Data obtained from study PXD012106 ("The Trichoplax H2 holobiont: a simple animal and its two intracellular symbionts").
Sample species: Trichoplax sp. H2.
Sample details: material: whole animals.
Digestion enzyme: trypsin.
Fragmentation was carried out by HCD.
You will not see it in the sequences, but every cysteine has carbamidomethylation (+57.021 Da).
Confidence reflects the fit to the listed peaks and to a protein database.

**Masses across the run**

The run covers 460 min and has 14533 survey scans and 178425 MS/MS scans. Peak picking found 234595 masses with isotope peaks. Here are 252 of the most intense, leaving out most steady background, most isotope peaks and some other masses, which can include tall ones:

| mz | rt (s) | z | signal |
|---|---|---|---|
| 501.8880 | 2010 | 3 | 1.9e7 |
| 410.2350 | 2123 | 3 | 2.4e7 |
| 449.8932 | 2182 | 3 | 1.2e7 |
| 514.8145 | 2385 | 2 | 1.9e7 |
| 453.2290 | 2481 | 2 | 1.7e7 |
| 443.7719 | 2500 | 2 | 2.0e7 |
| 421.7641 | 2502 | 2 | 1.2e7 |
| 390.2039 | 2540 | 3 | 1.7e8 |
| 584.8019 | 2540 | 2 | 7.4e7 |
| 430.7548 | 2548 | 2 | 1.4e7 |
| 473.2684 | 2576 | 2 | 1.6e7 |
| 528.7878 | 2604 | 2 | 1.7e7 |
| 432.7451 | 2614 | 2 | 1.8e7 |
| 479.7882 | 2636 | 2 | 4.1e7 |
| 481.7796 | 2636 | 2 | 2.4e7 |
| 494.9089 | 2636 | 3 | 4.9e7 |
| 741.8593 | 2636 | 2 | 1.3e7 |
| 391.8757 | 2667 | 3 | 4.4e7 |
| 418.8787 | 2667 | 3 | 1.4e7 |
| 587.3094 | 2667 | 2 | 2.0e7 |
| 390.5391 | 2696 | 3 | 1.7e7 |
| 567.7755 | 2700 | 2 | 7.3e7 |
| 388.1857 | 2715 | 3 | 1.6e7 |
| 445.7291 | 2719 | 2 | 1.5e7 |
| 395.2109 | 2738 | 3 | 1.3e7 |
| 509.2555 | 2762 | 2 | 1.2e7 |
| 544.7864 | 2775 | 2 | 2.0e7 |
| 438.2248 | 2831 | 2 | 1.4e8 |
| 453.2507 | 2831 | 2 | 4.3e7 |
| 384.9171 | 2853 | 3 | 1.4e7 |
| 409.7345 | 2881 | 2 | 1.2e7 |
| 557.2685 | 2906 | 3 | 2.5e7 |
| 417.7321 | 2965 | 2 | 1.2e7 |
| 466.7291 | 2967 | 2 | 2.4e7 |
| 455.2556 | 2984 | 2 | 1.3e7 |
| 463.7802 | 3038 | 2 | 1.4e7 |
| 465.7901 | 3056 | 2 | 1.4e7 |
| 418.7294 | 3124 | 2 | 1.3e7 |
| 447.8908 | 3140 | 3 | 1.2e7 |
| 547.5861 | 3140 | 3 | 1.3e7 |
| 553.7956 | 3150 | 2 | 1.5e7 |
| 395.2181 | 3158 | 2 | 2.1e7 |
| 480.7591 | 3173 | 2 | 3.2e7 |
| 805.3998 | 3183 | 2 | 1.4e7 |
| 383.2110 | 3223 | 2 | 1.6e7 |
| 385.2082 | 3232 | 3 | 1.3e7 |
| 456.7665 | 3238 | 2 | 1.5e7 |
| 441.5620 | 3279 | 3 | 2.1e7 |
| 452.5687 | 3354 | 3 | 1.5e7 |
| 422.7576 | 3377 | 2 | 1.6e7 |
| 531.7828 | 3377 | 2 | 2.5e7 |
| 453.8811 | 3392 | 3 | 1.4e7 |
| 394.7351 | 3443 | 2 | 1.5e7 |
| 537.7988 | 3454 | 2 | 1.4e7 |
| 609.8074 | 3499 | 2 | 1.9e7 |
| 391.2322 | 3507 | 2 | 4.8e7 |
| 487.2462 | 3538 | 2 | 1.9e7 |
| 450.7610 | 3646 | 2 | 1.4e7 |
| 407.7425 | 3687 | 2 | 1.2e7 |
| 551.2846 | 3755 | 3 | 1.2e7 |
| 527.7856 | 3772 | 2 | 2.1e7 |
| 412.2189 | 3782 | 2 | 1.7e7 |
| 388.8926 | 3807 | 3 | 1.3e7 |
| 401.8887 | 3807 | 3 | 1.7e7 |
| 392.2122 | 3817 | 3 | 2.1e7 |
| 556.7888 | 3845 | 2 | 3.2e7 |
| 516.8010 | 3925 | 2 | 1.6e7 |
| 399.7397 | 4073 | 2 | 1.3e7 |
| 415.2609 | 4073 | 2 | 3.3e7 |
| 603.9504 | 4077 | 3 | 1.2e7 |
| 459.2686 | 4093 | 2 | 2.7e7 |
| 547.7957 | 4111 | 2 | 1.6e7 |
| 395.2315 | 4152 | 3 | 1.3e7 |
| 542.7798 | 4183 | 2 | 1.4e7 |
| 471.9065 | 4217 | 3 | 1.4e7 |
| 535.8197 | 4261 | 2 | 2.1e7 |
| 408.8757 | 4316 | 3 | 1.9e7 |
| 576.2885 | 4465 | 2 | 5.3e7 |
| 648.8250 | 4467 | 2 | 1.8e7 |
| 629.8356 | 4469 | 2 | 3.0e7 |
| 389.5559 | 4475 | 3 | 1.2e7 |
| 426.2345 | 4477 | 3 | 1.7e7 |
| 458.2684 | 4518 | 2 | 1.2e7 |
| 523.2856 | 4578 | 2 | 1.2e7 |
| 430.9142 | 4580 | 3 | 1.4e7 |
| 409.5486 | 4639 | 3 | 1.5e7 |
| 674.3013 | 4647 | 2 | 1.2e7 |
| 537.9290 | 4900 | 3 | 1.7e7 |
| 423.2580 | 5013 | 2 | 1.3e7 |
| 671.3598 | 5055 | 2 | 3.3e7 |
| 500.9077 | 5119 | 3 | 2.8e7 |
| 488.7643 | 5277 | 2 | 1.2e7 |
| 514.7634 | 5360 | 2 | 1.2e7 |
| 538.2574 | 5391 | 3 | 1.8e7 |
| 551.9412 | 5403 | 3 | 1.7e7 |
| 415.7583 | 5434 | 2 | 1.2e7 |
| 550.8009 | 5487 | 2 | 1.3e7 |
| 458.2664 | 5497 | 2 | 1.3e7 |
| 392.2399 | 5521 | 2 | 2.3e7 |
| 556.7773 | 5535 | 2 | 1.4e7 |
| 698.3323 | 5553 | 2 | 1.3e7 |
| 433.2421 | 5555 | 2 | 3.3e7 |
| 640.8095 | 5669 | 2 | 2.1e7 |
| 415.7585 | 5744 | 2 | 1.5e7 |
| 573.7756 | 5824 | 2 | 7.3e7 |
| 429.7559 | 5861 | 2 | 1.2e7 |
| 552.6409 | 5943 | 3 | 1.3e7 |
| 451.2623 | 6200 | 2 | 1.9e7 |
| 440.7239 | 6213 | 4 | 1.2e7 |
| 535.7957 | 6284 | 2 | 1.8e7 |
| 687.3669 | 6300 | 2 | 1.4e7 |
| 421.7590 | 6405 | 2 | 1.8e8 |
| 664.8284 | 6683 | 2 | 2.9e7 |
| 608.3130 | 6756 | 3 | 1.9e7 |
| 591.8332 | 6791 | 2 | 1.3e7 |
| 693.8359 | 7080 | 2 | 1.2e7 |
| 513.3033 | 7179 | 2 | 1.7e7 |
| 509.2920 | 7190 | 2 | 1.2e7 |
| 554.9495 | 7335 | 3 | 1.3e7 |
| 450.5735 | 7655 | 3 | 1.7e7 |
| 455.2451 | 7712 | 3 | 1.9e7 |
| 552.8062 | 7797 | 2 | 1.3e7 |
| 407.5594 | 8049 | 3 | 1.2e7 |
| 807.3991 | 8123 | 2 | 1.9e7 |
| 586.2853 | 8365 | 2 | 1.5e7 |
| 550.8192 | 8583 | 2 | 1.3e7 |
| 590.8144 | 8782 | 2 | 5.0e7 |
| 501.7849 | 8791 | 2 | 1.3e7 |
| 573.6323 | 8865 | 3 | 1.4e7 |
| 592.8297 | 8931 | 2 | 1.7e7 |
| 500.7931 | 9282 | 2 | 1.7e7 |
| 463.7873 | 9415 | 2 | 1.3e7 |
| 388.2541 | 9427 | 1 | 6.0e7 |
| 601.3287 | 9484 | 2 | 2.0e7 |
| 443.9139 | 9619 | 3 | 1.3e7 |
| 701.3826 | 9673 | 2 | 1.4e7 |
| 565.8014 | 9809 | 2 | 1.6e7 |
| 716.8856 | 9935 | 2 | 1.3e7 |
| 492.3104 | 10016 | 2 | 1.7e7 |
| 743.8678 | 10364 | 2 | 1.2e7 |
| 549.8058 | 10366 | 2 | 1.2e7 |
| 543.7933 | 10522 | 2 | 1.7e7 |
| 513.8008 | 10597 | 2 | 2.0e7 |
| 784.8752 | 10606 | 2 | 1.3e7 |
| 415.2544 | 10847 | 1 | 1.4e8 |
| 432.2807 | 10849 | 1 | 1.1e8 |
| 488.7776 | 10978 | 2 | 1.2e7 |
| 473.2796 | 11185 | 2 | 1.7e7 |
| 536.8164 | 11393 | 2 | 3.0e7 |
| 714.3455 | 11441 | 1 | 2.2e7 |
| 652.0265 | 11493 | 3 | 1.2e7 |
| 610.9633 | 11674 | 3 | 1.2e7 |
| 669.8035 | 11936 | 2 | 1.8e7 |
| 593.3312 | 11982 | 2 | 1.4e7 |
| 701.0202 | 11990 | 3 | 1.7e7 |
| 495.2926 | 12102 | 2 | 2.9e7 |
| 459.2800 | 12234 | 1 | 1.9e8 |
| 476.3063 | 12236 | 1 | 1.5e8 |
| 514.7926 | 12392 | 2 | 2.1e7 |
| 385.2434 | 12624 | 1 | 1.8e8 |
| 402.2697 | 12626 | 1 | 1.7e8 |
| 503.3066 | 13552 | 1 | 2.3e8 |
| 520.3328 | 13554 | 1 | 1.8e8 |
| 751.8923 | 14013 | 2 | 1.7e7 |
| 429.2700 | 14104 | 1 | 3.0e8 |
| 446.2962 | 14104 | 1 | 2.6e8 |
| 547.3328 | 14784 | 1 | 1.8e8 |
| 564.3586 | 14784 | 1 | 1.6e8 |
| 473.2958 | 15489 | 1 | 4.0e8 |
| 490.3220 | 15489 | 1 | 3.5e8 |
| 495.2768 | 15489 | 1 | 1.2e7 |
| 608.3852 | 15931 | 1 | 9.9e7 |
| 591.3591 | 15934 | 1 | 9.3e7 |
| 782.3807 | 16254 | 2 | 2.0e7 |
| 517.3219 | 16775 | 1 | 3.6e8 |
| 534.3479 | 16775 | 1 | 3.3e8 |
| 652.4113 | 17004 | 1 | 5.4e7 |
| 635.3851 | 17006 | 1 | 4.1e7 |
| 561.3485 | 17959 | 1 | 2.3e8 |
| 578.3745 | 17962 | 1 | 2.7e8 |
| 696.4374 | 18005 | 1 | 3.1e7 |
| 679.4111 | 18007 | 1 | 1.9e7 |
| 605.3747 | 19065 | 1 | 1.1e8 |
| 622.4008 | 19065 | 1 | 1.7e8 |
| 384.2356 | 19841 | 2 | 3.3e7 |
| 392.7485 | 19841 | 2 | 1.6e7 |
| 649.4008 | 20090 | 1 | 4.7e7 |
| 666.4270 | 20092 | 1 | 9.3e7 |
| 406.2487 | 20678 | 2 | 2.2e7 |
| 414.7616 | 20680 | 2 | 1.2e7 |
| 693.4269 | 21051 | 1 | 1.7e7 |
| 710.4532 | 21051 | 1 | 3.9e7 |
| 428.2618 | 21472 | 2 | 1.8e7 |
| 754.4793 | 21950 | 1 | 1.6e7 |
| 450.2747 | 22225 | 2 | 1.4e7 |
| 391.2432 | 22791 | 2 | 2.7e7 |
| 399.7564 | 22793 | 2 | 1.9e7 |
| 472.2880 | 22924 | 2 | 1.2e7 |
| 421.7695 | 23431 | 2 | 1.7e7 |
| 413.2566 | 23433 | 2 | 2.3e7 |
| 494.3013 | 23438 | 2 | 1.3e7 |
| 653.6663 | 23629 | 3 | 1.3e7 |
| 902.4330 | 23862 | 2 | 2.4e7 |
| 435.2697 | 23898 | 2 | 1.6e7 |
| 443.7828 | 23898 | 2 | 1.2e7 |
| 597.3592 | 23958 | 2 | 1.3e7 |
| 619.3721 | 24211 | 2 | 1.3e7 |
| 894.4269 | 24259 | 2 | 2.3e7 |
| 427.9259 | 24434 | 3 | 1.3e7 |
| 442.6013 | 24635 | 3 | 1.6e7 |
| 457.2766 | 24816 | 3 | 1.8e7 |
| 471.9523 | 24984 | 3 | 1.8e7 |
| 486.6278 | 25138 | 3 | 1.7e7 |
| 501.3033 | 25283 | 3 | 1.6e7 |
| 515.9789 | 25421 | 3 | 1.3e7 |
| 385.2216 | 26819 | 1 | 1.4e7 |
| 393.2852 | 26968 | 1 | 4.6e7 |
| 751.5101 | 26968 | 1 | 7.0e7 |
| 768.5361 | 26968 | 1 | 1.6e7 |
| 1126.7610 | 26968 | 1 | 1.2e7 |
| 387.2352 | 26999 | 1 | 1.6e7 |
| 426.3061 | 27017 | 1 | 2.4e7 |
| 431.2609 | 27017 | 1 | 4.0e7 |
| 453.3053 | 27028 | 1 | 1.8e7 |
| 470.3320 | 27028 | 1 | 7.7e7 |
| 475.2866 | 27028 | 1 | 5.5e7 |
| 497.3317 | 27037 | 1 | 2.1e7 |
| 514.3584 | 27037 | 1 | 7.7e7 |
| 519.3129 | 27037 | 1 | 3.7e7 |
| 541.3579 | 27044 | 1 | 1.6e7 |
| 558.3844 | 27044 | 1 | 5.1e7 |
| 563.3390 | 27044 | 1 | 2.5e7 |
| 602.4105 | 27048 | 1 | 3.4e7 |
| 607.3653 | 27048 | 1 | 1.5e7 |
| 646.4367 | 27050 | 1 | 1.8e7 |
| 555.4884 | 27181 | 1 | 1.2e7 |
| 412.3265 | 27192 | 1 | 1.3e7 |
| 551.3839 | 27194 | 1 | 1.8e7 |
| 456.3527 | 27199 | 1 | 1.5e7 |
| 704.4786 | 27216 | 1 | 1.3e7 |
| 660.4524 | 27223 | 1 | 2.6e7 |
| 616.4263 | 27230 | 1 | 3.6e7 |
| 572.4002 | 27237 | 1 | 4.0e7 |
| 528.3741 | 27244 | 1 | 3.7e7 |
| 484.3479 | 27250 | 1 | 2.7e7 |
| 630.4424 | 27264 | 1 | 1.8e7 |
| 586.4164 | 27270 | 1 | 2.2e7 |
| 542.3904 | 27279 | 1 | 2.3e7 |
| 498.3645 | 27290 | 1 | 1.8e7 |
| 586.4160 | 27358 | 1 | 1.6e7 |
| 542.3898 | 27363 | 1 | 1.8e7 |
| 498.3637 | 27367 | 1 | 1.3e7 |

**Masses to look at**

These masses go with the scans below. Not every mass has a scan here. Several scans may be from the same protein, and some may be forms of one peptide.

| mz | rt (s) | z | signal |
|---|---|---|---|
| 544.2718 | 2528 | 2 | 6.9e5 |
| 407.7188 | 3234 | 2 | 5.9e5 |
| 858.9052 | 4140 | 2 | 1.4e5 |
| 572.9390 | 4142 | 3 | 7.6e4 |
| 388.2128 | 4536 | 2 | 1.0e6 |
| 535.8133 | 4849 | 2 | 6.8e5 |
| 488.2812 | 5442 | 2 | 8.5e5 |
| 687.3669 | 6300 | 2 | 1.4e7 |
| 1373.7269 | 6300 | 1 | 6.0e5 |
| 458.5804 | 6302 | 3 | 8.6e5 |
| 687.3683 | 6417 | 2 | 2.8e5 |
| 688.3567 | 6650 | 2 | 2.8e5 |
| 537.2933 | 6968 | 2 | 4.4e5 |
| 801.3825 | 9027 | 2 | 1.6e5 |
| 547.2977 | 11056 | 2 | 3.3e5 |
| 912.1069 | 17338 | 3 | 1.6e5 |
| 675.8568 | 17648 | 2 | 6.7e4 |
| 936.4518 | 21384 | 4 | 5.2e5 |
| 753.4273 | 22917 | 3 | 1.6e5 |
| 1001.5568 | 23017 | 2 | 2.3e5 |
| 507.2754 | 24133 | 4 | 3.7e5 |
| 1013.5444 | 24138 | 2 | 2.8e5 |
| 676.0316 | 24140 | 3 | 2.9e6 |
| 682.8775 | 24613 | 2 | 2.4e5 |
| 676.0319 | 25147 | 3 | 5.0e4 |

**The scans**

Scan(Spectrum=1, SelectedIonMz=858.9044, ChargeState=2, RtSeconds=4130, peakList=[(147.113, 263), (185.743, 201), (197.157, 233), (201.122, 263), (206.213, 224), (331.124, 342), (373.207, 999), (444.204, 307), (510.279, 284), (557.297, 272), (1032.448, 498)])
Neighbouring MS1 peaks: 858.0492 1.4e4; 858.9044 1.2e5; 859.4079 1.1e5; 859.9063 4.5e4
Call: LSENLQSTNNNEPEK
Confidence in the match: 90%
Peak annotations: 147.113 -> y1, 201.122 -> b2, 331.124 -> internal-SEN, 373.207 -> y3, 444.204 -> b4, 557.297 -> b5, 1032.448 -> y9

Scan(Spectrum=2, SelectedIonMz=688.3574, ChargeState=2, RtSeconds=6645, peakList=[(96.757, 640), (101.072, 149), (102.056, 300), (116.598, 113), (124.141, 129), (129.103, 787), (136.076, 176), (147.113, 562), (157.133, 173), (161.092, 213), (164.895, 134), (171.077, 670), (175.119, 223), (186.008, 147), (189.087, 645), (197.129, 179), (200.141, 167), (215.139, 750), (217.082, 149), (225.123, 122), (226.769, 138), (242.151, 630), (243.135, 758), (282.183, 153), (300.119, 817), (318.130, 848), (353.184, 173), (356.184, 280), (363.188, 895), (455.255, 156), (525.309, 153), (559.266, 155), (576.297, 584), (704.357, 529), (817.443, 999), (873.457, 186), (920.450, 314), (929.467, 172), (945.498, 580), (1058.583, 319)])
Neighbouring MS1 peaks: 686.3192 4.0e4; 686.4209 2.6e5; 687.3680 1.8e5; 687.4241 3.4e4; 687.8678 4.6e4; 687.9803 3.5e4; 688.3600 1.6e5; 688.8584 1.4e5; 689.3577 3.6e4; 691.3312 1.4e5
Call: TSELQLQNVSEK
Confidence in the match: 99%
Peak annotations: 101.072 -> Imm-Q, 102.056 -> Imm-E, 129.103 -> y1-H2O, 147.113 -> y1, 161.092 -> a2, 171.077 -> b2-H2O, 189.087 -> b2, 215.139 -> internal-EL-CO, 217.082 -> internal-SE, 225.123 -> internal-EL-H2O, 242.151 -> internal-LQ, 243.135 -> internal-EL, 300.119 -> b3-H2O, 318.130 -> b3, 363.188 -> y3, 559.266 -> b5, 576.297 -> y5, 704.357 -> y6, 817.443 -> y7, 945.498 -> y8, 1058.583 -> y9

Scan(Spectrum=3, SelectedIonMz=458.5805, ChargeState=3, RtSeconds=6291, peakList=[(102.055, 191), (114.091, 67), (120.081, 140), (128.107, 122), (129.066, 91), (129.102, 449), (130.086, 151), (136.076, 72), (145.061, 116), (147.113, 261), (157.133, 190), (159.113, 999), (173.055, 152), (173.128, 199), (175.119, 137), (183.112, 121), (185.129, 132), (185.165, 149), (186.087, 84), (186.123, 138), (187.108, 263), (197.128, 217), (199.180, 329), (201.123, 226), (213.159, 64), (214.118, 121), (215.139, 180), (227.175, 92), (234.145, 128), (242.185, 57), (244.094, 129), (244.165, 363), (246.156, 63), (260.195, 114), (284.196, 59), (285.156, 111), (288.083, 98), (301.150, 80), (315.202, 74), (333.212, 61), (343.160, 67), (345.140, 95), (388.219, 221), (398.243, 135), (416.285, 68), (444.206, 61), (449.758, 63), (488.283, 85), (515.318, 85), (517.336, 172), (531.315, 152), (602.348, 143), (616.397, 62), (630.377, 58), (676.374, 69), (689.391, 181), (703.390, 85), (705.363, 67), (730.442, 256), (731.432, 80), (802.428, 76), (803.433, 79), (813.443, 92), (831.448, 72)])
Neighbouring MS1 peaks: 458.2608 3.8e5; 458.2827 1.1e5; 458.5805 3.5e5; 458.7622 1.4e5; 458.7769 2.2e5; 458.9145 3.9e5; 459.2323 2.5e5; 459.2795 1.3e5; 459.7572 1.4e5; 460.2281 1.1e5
Call: VTGGEVGATSSLAPK
Confidence in the match: 99%
Peak annotations: 102.055 -> Imm-E, 129.102 -> y1-H2O, 130.086 -> y1-NH3, 147.113 -> y1, 173.128 -> a2, 183.112 -> b2-H2O, 201.123 -> b2, 244.094 -> internal-GGE, 244.165 -> y2, 315.202 -> y3, 343.160 -> internal-GGEV, 345.140 -> internal-TGGE, 444.206 -> b5, 515.318 -> y5, 602.348 -> y6, 703.390 -> y7, 813.443 -> y9-H2O, 831.448 -> y9

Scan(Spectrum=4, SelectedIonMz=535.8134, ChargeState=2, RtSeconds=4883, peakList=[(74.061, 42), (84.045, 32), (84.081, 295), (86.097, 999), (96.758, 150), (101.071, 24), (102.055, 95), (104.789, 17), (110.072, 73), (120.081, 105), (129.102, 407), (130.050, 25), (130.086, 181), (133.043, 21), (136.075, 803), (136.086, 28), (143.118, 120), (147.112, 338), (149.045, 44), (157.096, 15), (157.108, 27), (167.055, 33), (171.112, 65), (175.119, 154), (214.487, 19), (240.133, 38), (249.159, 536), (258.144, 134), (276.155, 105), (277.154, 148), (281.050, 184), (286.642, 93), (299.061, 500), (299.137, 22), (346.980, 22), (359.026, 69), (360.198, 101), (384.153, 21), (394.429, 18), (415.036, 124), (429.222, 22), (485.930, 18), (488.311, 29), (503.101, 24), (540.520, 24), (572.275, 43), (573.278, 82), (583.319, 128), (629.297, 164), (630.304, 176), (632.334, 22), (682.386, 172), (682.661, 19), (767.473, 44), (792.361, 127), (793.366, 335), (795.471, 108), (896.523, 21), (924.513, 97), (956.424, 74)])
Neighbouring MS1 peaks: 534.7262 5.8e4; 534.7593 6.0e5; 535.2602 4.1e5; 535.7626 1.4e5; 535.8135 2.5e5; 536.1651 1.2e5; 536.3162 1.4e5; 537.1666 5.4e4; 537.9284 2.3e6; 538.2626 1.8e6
Call: RLPSEVLEK
Confidence in the match: 98%
Peak annotations: 84.045 -> Imm-E-H2O, 84.081 -> Imm-K-NH3, 86.097 -> Imm-L/I, 102.055 -> Imm-E, 129.102 -> y1-H2O, 130.086 -> y1-NH3, 147.112 -> y1, 258.144 -> y2-H2O, 276.155 -> y2, 488.311 -> y4, 583.319 -> b5, 682.386 -> b6, 767.473 -> a7, 795.471 -> b7, 896.523 -> a8, 924.513 -> b8
Another precursor seems to contribute: IYYGPDANR (2+), giving 175.119 -> y1, 277.154 -> b2, 360.198 -> y3, 572.275 -> y5, 629.297 -> y6, 792.361 -> y7

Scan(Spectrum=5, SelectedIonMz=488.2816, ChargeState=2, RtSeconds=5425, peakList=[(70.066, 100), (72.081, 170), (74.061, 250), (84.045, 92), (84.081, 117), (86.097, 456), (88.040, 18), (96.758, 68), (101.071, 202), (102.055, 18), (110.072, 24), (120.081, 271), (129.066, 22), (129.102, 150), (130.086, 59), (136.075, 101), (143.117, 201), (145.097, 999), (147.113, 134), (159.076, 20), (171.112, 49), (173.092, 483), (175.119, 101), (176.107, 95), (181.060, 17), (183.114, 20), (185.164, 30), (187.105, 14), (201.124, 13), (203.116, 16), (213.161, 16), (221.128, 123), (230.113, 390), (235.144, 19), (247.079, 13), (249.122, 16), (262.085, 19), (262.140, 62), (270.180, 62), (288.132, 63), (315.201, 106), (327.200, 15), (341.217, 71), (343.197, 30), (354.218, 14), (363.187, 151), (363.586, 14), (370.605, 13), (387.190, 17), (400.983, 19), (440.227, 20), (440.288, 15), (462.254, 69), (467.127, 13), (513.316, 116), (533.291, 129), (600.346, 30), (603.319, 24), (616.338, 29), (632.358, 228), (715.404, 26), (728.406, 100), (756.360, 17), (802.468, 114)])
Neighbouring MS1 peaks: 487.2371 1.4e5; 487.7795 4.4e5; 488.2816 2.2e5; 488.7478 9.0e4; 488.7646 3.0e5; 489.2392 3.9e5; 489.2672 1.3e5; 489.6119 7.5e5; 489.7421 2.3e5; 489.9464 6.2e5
Call: TAGIVAVTDK selected as M+1
Confidence in the match: 90%
Peak annotations: 72.081 -> Imm-V, 74.061 -> a1, 84.081 -> Imm-K-NH3, 86.097 -> Imm-L/I, 88.040 -> Imm-D, 101.071 -> internal-AG-CO, 129.066 -> internal-AG, 129.102 -> y1-H2O, 130.086 -> y1-NH3, 143.117 -> internal-GI-CO, 145.097 -> a2, 147.113 -> y1, 171.112 -> internal-GI, 173.092 -> b2, 183.114 -> internal-VT-H2O, 185.164 -> internal-IV-CO, 201.124 -> internal-VT, 213.161 -> internal-IV, 230.113 -> b3, 262.140 -> y2, 270.180 -> internal-GIV, 315.201 -> a4, 341.217 -> internal-AGIV, 343.197 -> b4, 363.187 -> y3, 462.254 -> y4, 533.291 -> y5, 632.358 -> y6, 802.468 -> y8

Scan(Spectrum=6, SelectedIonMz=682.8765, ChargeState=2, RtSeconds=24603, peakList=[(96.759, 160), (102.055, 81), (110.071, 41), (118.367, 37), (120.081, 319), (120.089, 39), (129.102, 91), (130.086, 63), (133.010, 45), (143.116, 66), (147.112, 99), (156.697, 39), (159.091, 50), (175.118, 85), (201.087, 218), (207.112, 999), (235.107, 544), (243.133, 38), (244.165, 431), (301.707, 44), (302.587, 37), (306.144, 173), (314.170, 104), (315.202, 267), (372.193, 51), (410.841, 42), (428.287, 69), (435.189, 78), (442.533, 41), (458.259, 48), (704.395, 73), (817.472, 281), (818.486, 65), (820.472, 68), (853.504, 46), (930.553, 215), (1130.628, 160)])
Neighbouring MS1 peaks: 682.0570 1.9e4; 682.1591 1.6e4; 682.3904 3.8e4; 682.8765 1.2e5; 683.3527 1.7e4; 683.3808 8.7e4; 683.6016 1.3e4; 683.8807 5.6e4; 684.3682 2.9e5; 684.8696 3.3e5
Call: SFAEILEFLAPK
Confidence in the match: 99%
Peak annotations: 102.055 -> Imm-E, 120.081 -> Imm-F, 129.102 -> y1-H2O, 130.086 -> y1-NH3, 147.112 -> y1, 201.087 -> internal-AE, 207.112 -> a2, 235.107 -> b2, 243.133 -> internal-EI, 244.165 -> y2, 306.144 -> b3, 314.170 -> internal-AEI, 315.202 -> y3, 428.287 -> y4, 435.189 -> b4, 704.395 -> y6, 817.472 -> y7, 930.553 -> y8

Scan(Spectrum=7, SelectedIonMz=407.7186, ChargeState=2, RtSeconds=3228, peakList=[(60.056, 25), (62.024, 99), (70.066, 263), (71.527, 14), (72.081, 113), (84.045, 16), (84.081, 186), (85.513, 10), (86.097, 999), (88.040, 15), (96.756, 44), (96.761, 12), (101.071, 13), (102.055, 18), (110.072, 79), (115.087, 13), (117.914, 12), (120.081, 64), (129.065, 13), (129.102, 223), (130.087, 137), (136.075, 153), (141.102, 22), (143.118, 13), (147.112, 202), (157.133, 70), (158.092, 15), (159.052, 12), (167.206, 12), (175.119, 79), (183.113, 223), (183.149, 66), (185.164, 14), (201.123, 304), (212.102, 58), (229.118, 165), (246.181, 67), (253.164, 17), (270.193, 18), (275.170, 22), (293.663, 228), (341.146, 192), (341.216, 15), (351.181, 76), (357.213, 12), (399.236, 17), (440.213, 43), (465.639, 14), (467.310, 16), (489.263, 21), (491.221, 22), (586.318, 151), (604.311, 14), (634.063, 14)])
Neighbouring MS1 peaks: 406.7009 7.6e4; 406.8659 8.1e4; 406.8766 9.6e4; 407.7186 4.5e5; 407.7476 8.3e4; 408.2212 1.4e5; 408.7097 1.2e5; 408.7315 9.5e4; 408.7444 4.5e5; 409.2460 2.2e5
Call: LDPNEVK
Confidence in the match: 90%
Peak annotations: 70.066 -> Imm-P, 72.081 -> Imm-V, 84.045 -> Imm-E-H2O, 84.081 -> Imm-K-NH3, 86.097 -> Imm-L/I, 88.040 -> Imm-D, 102.055 -> Imm-E, 129.102 -> y1-H2O, 130.087 -> y1-NH3, 147.112 -> y1, 201.123 -> a2, 212.102 -> internal-PN, 229.118 -> b2, 246.181 -> y2, 293.663 -> y5 2+, 341.146 -> internal-PNE, 357.213 -> y3-H2O, 440.213 -> b4, 489.263 -> y4, 586.318 -> y5

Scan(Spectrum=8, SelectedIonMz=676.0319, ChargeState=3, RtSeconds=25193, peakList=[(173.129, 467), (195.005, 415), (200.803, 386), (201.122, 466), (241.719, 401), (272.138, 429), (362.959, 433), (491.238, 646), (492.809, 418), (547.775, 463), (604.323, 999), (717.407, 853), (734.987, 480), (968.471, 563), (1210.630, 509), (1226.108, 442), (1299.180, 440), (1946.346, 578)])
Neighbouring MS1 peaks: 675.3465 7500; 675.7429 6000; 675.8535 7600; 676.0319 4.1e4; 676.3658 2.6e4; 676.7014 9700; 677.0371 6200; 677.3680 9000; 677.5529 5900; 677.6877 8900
Call: FVIHNVEELEVLLMANR
Confidence in the match: 90%
Peak annotations: 272.138 -> y2-NH3, 491.238 -> y4, 604.323 -> y5, 717.407 -> y6, 968.471 -> b8, 1210.630 -> b10

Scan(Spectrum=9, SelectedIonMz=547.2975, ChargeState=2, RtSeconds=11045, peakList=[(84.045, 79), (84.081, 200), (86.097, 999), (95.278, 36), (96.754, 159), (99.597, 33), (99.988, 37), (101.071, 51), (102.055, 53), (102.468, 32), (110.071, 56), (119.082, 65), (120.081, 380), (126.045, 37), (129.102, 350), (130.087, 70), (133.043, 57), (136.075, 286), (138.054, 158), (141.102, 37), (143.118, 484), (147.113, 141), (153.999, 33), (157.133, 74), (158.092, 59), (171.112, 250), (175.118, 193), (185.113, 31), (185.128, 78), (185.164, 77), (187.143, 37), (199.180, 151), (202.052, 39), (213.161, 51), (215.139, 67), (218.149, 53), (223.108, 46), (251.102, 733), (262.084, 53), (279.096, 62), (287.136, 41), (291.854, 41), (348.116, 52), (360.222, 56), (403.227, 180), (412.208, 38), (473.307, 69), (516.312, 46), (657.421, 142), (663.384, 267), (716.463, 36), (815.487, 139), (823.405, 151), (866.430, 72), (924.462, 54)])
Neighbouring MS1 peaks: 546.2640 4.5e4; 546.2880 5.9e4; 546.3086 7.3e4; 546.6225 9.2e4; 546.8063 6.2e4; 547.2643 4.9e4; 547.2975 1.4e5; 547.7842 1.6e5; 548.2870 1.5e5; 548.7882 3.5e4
Call: DYSAAIIAAAK
Confidence in the match: 99%
Peak annotations: 84.081 -> Imm-K-NH3, 86.097 -> Imm-L/I, 129.102 -> y1-H2O, 130.087 -> y1-NH3, 136.075 -> Imm-Y, 147.113 -> y1, 218.149 -> y2, 251.102 -> a2, 279.096 -> b2, 348.116 -> b3-H2O, 360.222 -> y4, 473.307 -> y5, 657.421 -> y7, 815.487 -> y9
Another precursor seems to contribute: GITCFIVER (2+), giving 171.112 -> b2, 175.118 -> y1, 403.227 -> y3, 516.312 -> y4, 663.384 -> y5, 823.405 -> y6, 924.462 -> y7

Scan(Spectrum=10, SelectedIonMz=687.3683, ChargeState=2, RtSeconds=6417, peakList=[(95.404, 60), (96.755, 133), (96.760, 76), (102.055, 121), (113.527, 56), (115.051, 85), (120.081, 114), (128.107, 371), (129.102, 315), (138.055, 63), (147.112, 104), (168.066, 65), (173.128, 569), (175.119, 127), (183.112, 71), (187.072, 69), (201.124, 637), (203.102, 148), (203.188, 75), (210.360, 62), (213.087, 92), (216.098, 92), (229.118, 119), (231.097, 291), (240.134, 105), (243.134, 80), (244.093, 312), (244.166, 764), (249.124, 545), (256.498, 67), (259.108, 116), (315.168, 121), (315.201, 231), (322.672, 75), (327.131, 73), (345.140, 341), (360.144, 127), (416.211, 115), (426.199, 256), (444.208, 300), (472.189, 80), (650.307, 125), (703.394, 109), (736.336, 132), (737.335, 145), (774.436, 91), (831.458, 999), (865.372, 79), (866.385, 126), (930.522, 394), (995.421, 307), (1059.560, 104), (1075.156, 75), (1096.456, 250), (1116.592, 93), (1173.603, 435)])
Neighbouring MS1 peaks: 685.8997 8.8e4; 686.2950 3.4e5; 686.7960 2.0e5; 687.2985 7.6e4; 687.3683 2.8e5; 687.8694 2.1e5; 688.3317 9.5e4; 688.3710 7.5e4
The same neutral mass as scan 3, in a different charge state, but 2 min later. Recurring here: that scan's b2, b5, y1, y2, y3, y7 and y9.
Call: VTGGEVGATSSLAPK
Confidence in the match: 99%
Peak annotations: 102.055 -> Imm-E, 115.051 -> internal-GG, 129.102 -> y1-H2O, 147.112 -> y1, 173.128 -> a2, 183.112 -> b2-H2O, 187.072 -> internal-GE, 201.124 -> b2, 216.098 -> internal-TGG, 229.118 -> internal-EV, 240.134 -> b3-H2O, 244.093 -> internal-GGE, 244.166 -> y2, 315.168 -> b4, 315.201 -> y3, 345.140 -> internal-TGGE, 416.211 -> a5, 426.199 -> b5-H2O, 444.208 -> b5, 703.394 -> y7, 774.436 -> y8, 831.458 -> y9, 930.522 -> y10, 1059.560 -> y11, 1116.592 -> y12, 1173.603 -> y13

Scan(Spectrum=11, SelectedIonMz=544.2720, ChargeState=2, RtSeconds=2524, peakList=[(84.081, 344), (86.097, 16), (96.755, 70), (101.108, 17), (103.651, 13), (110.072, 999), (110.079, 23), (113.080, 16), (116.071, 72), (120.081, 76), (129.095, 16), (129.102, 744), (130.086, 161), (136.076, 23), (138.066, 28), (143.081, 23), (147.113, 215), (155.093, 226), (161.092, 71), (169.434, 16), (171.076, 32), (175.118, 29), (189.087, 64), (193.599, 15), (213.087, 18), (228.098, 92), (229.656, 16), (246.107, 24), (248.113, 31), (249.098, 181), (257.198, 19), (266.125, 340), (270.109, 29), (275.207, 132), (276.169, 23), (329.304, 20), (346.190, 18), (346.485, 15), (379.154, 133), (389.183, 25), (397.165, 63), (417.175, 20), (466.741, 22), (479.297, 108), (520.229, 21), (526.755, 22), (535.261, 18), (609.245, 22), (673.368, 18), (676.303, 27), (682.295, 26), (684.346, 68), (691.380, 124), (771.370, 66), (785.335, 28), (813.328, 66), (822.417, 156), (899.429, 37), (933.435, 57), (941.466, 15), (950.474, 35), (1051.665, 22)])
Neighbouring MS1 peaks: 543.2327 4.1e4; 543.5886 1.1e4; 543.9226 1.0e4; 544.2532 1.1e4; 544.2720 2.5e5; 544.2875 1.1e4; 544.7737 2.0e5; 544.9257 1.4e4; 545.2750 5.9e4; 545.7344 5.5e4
Call: HQMPDGFKK
Confidence in the match: 99%
Peak annotations: 84.081 -> Imm-K-NH3, 101.108 -> Imm-K, 110.072 -> Imm-H, 120.081 -> Imm-F, 129.102 -> y1-H2O, 130.086 -> y1-NH3, 147.113 -> y1, 213.087 -> internal-PD, 248.113 -> b2-H2O, 249.098 -> b2-NH3, 257.198 -> y2-H2O, 266.125 -> b2, 270.109 -> internal-PDG, 275.207 -> y2, 276.169 -> internal-FK, 346.190 -> y6 2+, 379.154 -> b3-H2O, 397.165 -> b3, 417.175 -> internal-PDGF, 466.741 -> y8-H2O 2+, 479.297 -> y4, 535.261 -> precursor-H2O 2+, 609.245 -> b5, 673.368 -> y6-H2O, 691.380 -> y6, 785.335 -> a7, 813.328 -> b7, 822.417 -> y7, 950.474 -> y8

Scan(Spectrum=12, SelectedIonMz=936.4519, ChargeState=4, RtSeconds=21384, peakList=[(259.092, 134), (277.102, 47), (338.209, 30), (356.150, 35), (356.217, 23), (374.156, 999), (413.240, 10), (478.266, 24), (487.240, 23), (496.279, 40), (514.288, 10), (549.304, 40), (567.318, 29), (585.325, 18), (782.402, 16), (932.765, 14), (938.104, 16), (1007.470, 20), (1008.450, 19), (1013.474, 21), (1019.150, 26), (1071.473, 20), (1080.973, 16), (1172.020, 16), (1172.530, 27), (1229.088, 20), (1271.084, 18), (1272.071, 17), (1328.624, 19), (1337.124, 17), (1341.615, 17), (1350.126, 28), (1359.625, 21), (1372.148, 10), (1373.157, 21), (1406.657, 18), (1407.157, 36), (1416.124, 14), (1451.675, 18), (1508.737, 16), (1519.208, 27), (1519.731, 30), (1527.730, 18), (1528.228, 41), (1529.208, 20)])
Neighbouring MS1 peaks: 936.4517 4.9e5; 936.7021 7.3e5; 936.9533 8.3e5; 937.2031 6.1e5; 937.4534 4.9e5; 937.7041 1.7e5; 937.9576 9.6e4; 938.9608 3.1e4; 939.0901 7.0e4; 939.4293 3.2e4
Call: EILGTAQSLGCTVEQQHPHDVIDGINDGSIAIPEE
Confidence in the match: 60%
Peak annotations: 259.092 -> y2-H2O, 277.102 -> y2, 338.209 -> b3-H2O, 356.217 -> b3, 374.156 -> y3, 413.240 -> b4, 487.240 -> y4, 496.279 -> b5-H2O, 514.288 -> b5, 567.318 -> b6-H2O, 585.325 -> b6, 782.402 -> b8-H2O, 1406.657 -> y26-H2O 2+, 1407.157 -> y26-H2O 2+ isotope, 1527.730 -> b29-H2O 2+, 1528.228 -> b29-H2O 2+ isotope

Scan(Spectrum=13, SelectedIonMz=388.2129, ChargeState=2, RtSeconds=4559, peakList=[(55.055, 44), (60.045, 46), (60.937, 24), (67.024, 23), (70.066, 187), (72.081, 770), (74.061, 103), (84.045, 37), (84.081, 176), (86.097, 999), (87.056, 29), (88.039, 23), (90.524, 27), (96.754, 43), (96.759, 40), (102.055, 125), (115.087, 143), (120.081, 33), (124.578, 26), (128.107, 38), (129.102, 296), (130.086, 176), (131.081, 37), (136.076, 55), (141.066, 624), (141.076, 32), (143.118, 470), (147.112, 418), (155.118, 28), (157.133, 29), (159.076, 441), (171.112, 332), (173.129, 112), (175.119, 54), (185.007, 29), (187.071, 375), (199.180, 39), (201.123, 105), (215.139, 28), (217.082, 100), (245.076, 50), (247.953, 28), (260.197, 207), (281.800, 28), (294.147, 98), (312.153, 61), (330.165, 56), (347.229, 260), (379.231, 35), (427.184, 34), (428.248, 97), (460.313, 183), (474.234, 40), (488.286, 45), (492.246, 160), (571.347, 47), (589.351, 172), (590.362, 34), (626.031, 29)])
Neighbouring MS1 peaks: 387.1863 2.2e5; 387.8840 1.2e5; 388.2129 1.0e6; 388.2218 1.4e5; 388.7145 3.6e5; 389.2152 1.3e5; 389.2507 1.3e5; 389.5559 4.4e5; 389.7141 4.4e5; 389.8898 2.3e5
Call: ADELSIK
Confidence in the match: 98%
Peak annotations: 60.045 -> Imm-S, 84.045 -> Imm-E-H2O, 84.081 -> Imm-K-NH3, 86.097 -> Imm-L/I, 88.039 -> Imm-D, 102.055 -> Imm-E, 129.102 -> y1-H2O, 130.086 -> y1-NH3, 147.112 -> y1, 159.076 -> a2, 187.071 -> b2, 260.197 -> y2, 312.153 -> internal-ELS-H2O, 330.165 -> internal-ELS, 347.229 -> y3, 460.313 -> y4, 571.347 -> y5-H2O, 589.351 -> y5

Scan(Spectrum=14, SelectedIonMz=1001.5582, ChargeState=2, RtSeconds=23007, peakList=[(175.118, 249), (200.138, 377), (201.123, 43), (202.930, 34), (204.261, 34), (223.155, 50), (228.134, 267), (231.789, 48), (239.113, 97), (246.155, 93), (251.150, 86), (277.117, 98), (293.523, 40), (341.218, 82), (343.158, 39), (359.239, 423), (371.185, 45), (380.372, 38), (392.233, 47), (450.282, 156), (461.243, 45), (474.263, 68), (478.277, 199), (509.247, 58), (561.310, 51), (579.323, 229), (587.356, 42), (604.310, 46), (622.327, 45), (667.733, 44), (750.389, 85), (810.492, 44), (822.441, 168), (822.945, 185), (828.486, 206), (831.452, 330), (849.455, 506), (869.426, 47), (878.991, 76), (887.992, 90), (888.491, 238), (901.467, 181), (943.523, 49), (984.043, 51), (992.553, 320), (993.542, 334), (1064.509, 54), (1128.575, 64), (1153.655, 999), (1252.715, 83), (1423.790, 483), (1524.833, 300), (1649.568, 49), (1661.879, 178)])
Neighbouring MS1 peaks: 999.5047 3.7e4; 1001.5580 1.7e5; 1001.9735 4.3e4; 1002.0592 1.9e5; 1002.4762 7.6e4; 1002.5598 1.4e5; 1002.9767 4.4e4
Call: NILHTGNVPLDQIIDIAR
Confidence in the match: 99%
Peak annotations: 175.118 -> y1, 200.138 -> a2, 223.155 -> internal-LH-CO, 228.134 -> b2, 239.113 -> internal-HT, 246.155 -> y2, 251.150 -> internal-LH, 341.218 -> b3, 359.239 -> y3, 450.282 -> a4, 474.263 -> y4, 478.277 -> b4, 561.310 -> b5-H2O, 579.323 -> b5, 587.356 -> y5, 750.389 -> b7, 822.441 -> b15 2+, 822.945 -> y15-NH3 2+, 828.486 -> y7, 831.452 -> y15 2+, 849.455 -> b8, 878.991 -> b16 2+, 887.992 -> y16 2+, 943.523 -> y8, 992.553 -> precursor-H2O 2+, 1153.655 -> y10, 1252.715 -> y11, 1423.790 -> y13, 1524.833 -> y14, 1661.879 -> y15

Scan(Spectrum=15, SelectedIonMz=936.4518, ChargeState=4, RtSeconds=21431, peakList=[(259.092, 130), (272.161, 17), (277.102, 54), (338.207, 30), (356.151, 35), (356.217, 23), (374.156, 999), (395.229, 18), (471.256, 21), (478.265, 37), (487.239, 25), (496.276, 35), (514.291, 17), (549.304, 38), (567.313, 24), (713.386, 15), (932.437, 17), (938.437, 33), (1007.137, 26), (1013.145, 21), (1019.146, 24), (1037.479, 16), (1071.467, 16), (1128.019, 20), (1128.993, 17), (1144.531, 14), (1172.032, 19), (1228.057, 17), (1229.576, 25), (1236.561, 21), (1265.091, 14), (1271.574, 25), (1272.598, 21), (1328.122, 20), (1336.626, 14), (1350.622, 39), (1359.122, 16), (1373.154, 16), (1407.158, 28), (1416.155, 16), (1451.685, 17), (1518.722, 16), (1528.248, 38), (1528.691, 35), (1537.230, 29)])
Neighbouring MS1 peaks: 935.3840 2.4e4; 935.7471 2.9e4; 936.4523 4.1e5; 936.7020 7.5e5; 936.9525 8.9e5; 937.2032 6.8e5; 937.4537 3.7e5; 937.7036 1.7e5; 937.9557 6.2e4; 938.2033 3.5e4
Call: EILGTAQSLGCTVEQQHPHDVIDGINDGSIAIPEE
Confidence in the match: 60%
Peak annotations: 259.092 -> y2-H2O, 272.161 -> internal-LGT, 277.102 -> y2, 338.207 -> b3-H2O, 356.151 -> y3-H2O, 356.217 -> b3, 374.156 -> y3, 395.229 -> b4-H2O, 487.239 -> y4, 496.276 -> b5-H2O, 514.291 -> b5, 567.313 -> b6-H2O, 713.386 -> b7, 938.437 -> b26 3+, 1265.091 -> b23 2+, 1407.158 -> b26 2+

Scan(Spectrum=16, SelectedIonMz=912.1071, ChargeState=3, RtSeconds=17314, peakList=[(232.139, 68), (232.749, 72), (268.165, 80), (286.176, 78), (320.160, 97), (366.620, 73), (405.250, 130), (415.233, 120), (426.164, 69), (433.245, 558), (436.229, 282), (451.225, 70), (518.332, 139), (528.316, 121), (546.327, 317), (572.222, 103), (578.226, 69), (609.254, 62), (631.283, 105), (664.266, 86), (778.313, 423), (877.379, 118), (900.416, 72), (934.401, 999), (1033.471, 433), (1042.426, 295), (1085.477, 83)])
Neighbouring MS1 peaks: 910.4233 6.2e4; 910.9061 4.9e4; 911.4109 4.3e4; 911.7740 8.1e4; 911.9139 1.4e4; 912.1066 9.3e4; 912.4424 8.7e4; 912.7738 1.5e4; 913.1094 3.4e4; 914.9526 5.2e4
Call: unknown

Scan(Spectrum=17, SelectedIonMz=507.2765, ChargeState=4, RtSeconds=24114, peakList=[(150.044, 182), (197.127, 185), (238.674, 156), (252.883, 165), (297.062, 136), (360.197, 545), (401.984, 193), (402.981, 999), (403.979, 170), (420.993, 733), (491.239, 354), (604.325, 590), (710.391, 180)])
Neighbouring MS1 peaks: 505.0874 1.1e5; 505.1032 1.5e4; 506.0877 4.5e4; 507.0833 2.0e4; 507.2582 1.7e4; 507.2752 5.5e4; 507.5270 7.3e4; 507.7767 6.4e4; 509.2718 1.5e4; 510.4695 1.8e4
Call: FVIHNVEELEVLLMANR
Confidence in the match: 90%
Peak annotations: 360.197 -> y3, 491.239 -> y4, 604.325 -> y5, 710.391 -> b6

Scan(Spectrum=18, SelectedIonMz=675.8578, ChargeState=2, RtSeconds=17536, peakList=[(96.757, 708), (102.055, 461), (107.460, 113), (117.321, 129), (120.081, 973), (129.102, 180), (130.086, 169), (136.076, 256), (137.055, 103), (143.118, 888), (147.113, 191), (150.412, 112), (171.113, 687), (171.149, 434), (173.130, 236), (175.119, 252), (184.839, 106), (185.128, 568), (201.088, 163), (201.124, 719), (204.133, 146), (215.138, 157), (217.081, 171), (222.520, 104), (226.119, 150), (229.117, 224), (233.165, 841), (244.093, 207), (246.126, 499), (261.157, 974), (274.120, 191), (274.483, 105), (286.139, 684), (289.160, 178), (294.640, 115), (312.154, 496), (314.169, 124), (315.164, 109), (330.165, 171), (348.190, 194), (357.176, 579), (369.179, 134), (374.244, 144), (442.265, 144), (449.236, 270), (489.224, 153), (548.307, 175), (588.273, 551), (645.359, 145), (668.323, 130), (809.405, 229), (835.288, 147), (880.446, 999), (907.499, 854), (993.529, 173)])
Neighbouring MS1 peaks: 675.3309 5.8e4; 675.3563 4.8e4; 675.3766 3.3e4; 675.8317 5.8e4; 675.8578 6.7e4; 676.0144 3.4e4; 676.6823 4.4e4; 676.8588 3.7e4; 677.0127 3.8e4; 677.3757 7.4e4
Call: GLDALANFVTSGGK selected as M+1
Confidence in the match: 90%
Peak annotations: 120.081 -> Imm-F, 129.102 -> y1-H2O, 130.086 -> y1-NH3, 143.118 -> a2, 147.113 -> y1, 171.113 -> b2, 173.130 -> internal-VT-CO, 185.128 -> internal-AL, 201.124 -> internal-VT, 204.133 -> y2, 229.117 -> internal-LD, 261.157 -> y3, 286.139 -> b3, 348.190 -> y4, 357.176 -> b4, 449.236 -> y5, 548.307 -> y6, 809.405 -> y8, 880.446 -> y9, 993.529 -> y10

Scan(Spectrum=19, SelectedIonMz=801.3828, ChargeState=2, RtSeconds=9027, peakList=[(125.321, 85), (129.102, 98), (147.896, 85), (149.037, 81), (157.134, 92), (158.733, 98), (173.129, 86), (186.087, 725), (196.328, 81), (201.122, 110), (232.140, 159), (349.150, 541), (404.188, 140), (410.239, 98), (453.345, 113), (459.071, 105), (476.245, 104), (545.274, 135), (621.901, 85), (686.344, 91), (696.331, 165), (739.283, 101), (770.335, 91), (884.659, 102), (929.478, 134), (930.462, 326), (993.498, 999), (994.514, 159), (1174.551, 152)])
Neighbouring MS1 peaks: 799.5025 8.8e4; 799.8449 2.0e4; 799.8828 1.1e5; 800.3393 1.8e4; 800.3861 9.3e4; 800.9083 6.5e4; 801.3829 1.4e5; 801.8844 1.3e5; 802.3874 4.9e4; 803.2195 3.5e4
Call: GQYLM[+15.9949]PSIGYGSNAK
Confidence in the match: 90%
Peak annotations: 129.102 -> y1-H2O, 186.087 -> b2, 201.122 -> y2-NH3, 349.150 -> b3, 476.245 -> y5, 545.274 -> b5-CH4SO, 696.331 -> y7, 993.498 -> y10

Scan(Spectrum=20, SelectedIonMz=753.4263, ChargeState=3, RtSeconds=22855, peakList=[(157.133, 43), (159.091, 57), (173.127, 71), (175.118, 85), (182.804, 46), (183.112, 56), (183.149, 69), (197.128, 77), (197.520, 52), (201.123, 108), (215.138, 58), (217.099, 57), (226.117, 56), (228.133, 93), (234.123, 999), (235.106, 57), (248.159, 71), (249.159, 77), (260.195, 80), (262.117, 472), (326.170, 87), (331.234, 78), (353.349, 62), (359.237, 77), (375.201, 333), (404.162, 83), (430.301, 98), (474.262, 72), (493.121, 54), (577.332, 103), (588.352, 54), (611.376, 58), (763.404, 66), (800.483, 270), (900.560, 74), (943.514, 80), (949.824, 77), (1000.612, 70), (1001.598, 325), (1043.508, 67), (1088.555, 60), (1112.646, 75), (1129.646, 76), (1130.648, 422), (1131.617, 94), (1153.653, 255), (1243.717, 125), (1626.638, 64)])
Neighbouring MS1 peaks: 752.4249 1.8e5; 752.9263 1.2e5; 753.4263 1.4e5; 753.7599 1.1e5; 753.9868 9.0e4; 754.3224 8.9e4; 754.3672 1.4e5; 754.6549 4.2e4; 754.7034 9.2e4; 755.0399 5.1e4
Compared with scan 14, the neutral mass is about 256.16 Da heavier. Recurring here: scan 14's y1, y3, y4, y8 and y10.
Call: QKNILHTGNVPLDQIIDIAR
Confidence in the match: 90%
Peak annotations: 175.118 -> y1, 359.237 -> y3, 474.262 -> y4, 577.332 -> y10 2+, 943.514 -> y8, 1153.653 -> y10
Another precursor seems to contribute: NFLETVELQVALK (2+), giving 260.195 -> y2, 262.117 -> b2, 331.234 -> y3, 375.201 -> b3, 430.301 -> y4, 800.483 -> y7, 1129.646 -> y10

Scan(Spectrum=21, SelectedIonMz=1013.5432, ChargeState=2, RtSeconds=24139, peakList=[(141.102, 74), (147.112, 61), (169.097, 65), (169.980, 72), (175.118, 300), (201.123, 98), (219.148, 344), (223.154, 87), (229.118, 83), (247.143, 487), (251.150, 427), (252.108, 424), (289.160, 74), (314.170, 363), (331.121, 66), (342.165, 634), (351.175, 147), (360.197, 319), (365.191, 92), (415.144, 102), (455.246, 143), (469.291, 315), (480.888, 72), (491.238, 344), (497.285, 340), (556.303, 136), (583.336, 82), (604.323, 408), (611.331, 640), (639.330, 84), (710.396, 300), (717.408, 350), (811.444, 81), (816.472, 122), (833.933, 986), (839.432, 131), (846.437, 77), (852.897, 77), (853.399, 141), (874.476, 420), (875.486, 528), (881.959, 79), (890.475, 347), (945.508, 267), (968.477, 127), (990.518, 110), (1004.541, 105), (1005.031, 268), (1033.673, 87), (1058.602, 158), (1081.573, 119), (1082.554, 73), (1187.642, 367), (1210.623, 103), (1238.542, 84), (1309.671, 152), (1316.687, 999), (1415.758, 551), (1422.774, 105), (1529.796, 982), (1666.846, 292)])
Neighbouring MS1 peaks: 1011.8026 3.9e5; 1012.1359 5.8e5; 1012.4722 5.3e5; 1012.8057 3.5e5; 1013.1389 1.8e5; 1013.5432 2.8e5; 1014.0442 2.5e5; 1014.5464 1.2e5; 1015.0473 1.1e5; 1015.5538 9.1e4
Same neutral mass as scan 8, at another charge, but 18 min earlier. The peaks in common include that scan's b8, b10, y4, y5 and y6.
Call: FVIHNVEELEVLLMANR
Confidence in the match: 99%
Peak annotations: 175.118 -> y1, 201.123 -> internal-VE-CO, 219.148 -> a2, 223.154 -> internal-IH-CO, 229.118 -> internal-VE, 247.143 -> b2, 251.150 -> internal-IH, 252.108 -> internal-HN, 289.160 -> y2, 351.175 -> internal-HNV, 360.197 -> y3, 365.191 -> internal-IHN, 469.291 -> a4, 491.238 -> y4, 497.285 -> b4, 583.336 -> a5, 604.323 -> y5, 611.331 -> b5, 710.396 -> b6, 717.408 -> y6, 811.444 -> a7, 816.472 -> y7, 833.933 -> b14 2+, 839.432 -> b7, 881.959 -> y15-NH3 2+, 890.475 -> y15 2+, 945.508 -> y8, 968.477 -> b8, 1004.541 -> precursor-H2O 2+, 1005.031 -> precursor-NH3 2+, 1058.602 -> y9, 1081.573 -> b9, 1187.642 -> y10, 1210.623 -> b10, 1309.671 -> b11, 1316.687 -> y11, 1415.758 -> y12, 1422.774 -> b12, 1529.796 -> y13, 1666.846 -> y14

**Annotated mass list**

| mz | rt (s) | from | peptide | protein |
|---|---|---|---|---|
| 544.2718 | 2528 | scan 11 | HQMPDGFKK | 60S ribosomal protein L32 (B3RKJ8) |
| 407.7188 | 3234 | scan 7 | LDPNEVK | Large ribosomal subunit protein uL11 (B3RKQ0) |
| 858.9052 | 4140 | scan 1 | LSENLQSTNNNEPEK | Choline kinase N-terminal domain-containing protein (B3RLC3) |
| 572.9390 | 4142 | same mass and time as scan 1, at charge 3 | LSENLQSTNNNEPEK | Choline kinase N-terminal domain-containing protein (B3RLC3) |
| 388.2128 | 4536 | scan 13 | ADELSIK | 60S ribosomal protein L32 (B3RKJ8) |
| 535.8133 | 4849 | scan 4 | RLPSEVLEK | Uncharacterized protein (B3RMR5) |
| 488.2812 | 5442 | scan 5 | TAGIVAVTDK selected as M+1 | Uncharacterized protein (B3RPG6) |
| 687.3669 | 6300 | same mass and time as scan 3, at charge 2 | VTGGEVGATSSLAPK | Large ribosomal subunit protein uL11 (B3RKQ0) |
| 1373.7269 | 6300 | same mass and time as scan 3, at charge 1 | VTGGEVGATSSLAPK | Large ribosomal subunit protein uL11 (B3RKQ0) |
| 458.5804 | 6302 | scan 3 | VTGGEVGATSSLAPK | Large ribosomal subunit protein uL11 (B3RKQ0) |
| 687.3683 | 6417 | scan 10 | VTGGEVGATSSLAPK | Large ribosomal subunit protein uL11 (B3RKQ0) |
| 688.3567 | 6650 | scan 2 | TSELQLQNVSEK | Choline kinase N-terminal domain-containing protein (B3RLC3) |
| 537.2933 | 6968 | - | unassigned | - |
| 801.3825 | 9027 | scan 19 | GQYLM[+15.9949]PSIGYGSNAK | 60S ribosomal protein L32 (B3RKJ8) |
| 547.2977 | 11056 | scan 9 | DYSAAIIAAAK | Uncharacterized protein (B3RMR5) |
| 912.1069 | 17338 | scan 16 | unassigned | - |
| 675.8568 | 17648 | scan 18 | GLDALANFVTSGGK selected as M+1 | Protein disulfide-isomerase (B3RMN2) |
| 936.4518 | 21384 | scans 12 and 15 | EILGTAQSLGCTVEQQHPHDVIDGINDGSIAIPEE (uncertain) | Large ribosomal subunit protein uL11 (B3RKQ0), if the peptide is right |
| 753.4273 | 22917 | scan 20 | QKNILHTGNVPLDQIIDIAR | Large ribosomal subunit protein uL11 (B3RKQ0) |
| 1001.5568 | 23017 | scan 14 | NILHTGNVPLDQIIDIAR | Large ribosomal subunit protein uL11 (B3RKQ0) |
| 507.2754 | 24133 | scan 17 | FVIHNVEELEVLLMANR | 60S ribosomal protein L32 (B3RKJ8) |
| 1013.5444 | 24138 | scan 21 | FVIHNVEELEVLLMANR | 60S ribosomal protein L32 (B3RKJ8) |
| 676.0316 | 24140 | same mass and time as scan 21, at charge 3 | FVIHNVEELEVLLMANR | 60S ribosomal protein L32 (B3RKJ8) |
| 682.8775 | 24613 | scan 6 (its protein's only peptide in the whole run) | SFAEILEFLAPK | Peptide-N(4)-(N-acetyl-beta-glucosaminyl)asparagine amidase (B3RRV6) (rests on one peptide) |
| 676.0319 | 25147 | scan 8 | FVIHNVEELEVLLMANR | 60S ribosomal protein L32 (B3RKJ8) |

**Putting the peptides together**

- Scans 1 and 2: 2 peptides of Choline kinase N-terminal domain-containing protein (TRIADDRAFT_51956, B3RLC3, Trichoplax adhaerens). These scans cover residues 43-57 and 112-123 of its 354 residues.
- Scans 3, 7, 10, 14 and 20: 4 peptides of Large ribosomal subunit protein uL11 (TRIADDRAFT_63074, B3RKQ0, Trichoplax adhaerens). These scans cover residues 5-11, 17-31 and 95-114 of its 165 residues. Scans 12 and 15 may belong here too.
- Scans 4 and 9: 2 peptides of Uncharacterized protein (TRIADDRAFT_52896, B3RMR5, Trichoplax adhaerens). These scans cover residues 79-87 and 174-184 of its 232 residues.
- Scans 8, 11, 13, 17, 19 and 21: 4 peptides of 60S ribosomal protein L32 (TRIADDRAFT_36930, B3RKJ8, Trichoplax adhaerens). These scans cover residues 49-63, 66-91 and 113-119 of its 134 residues.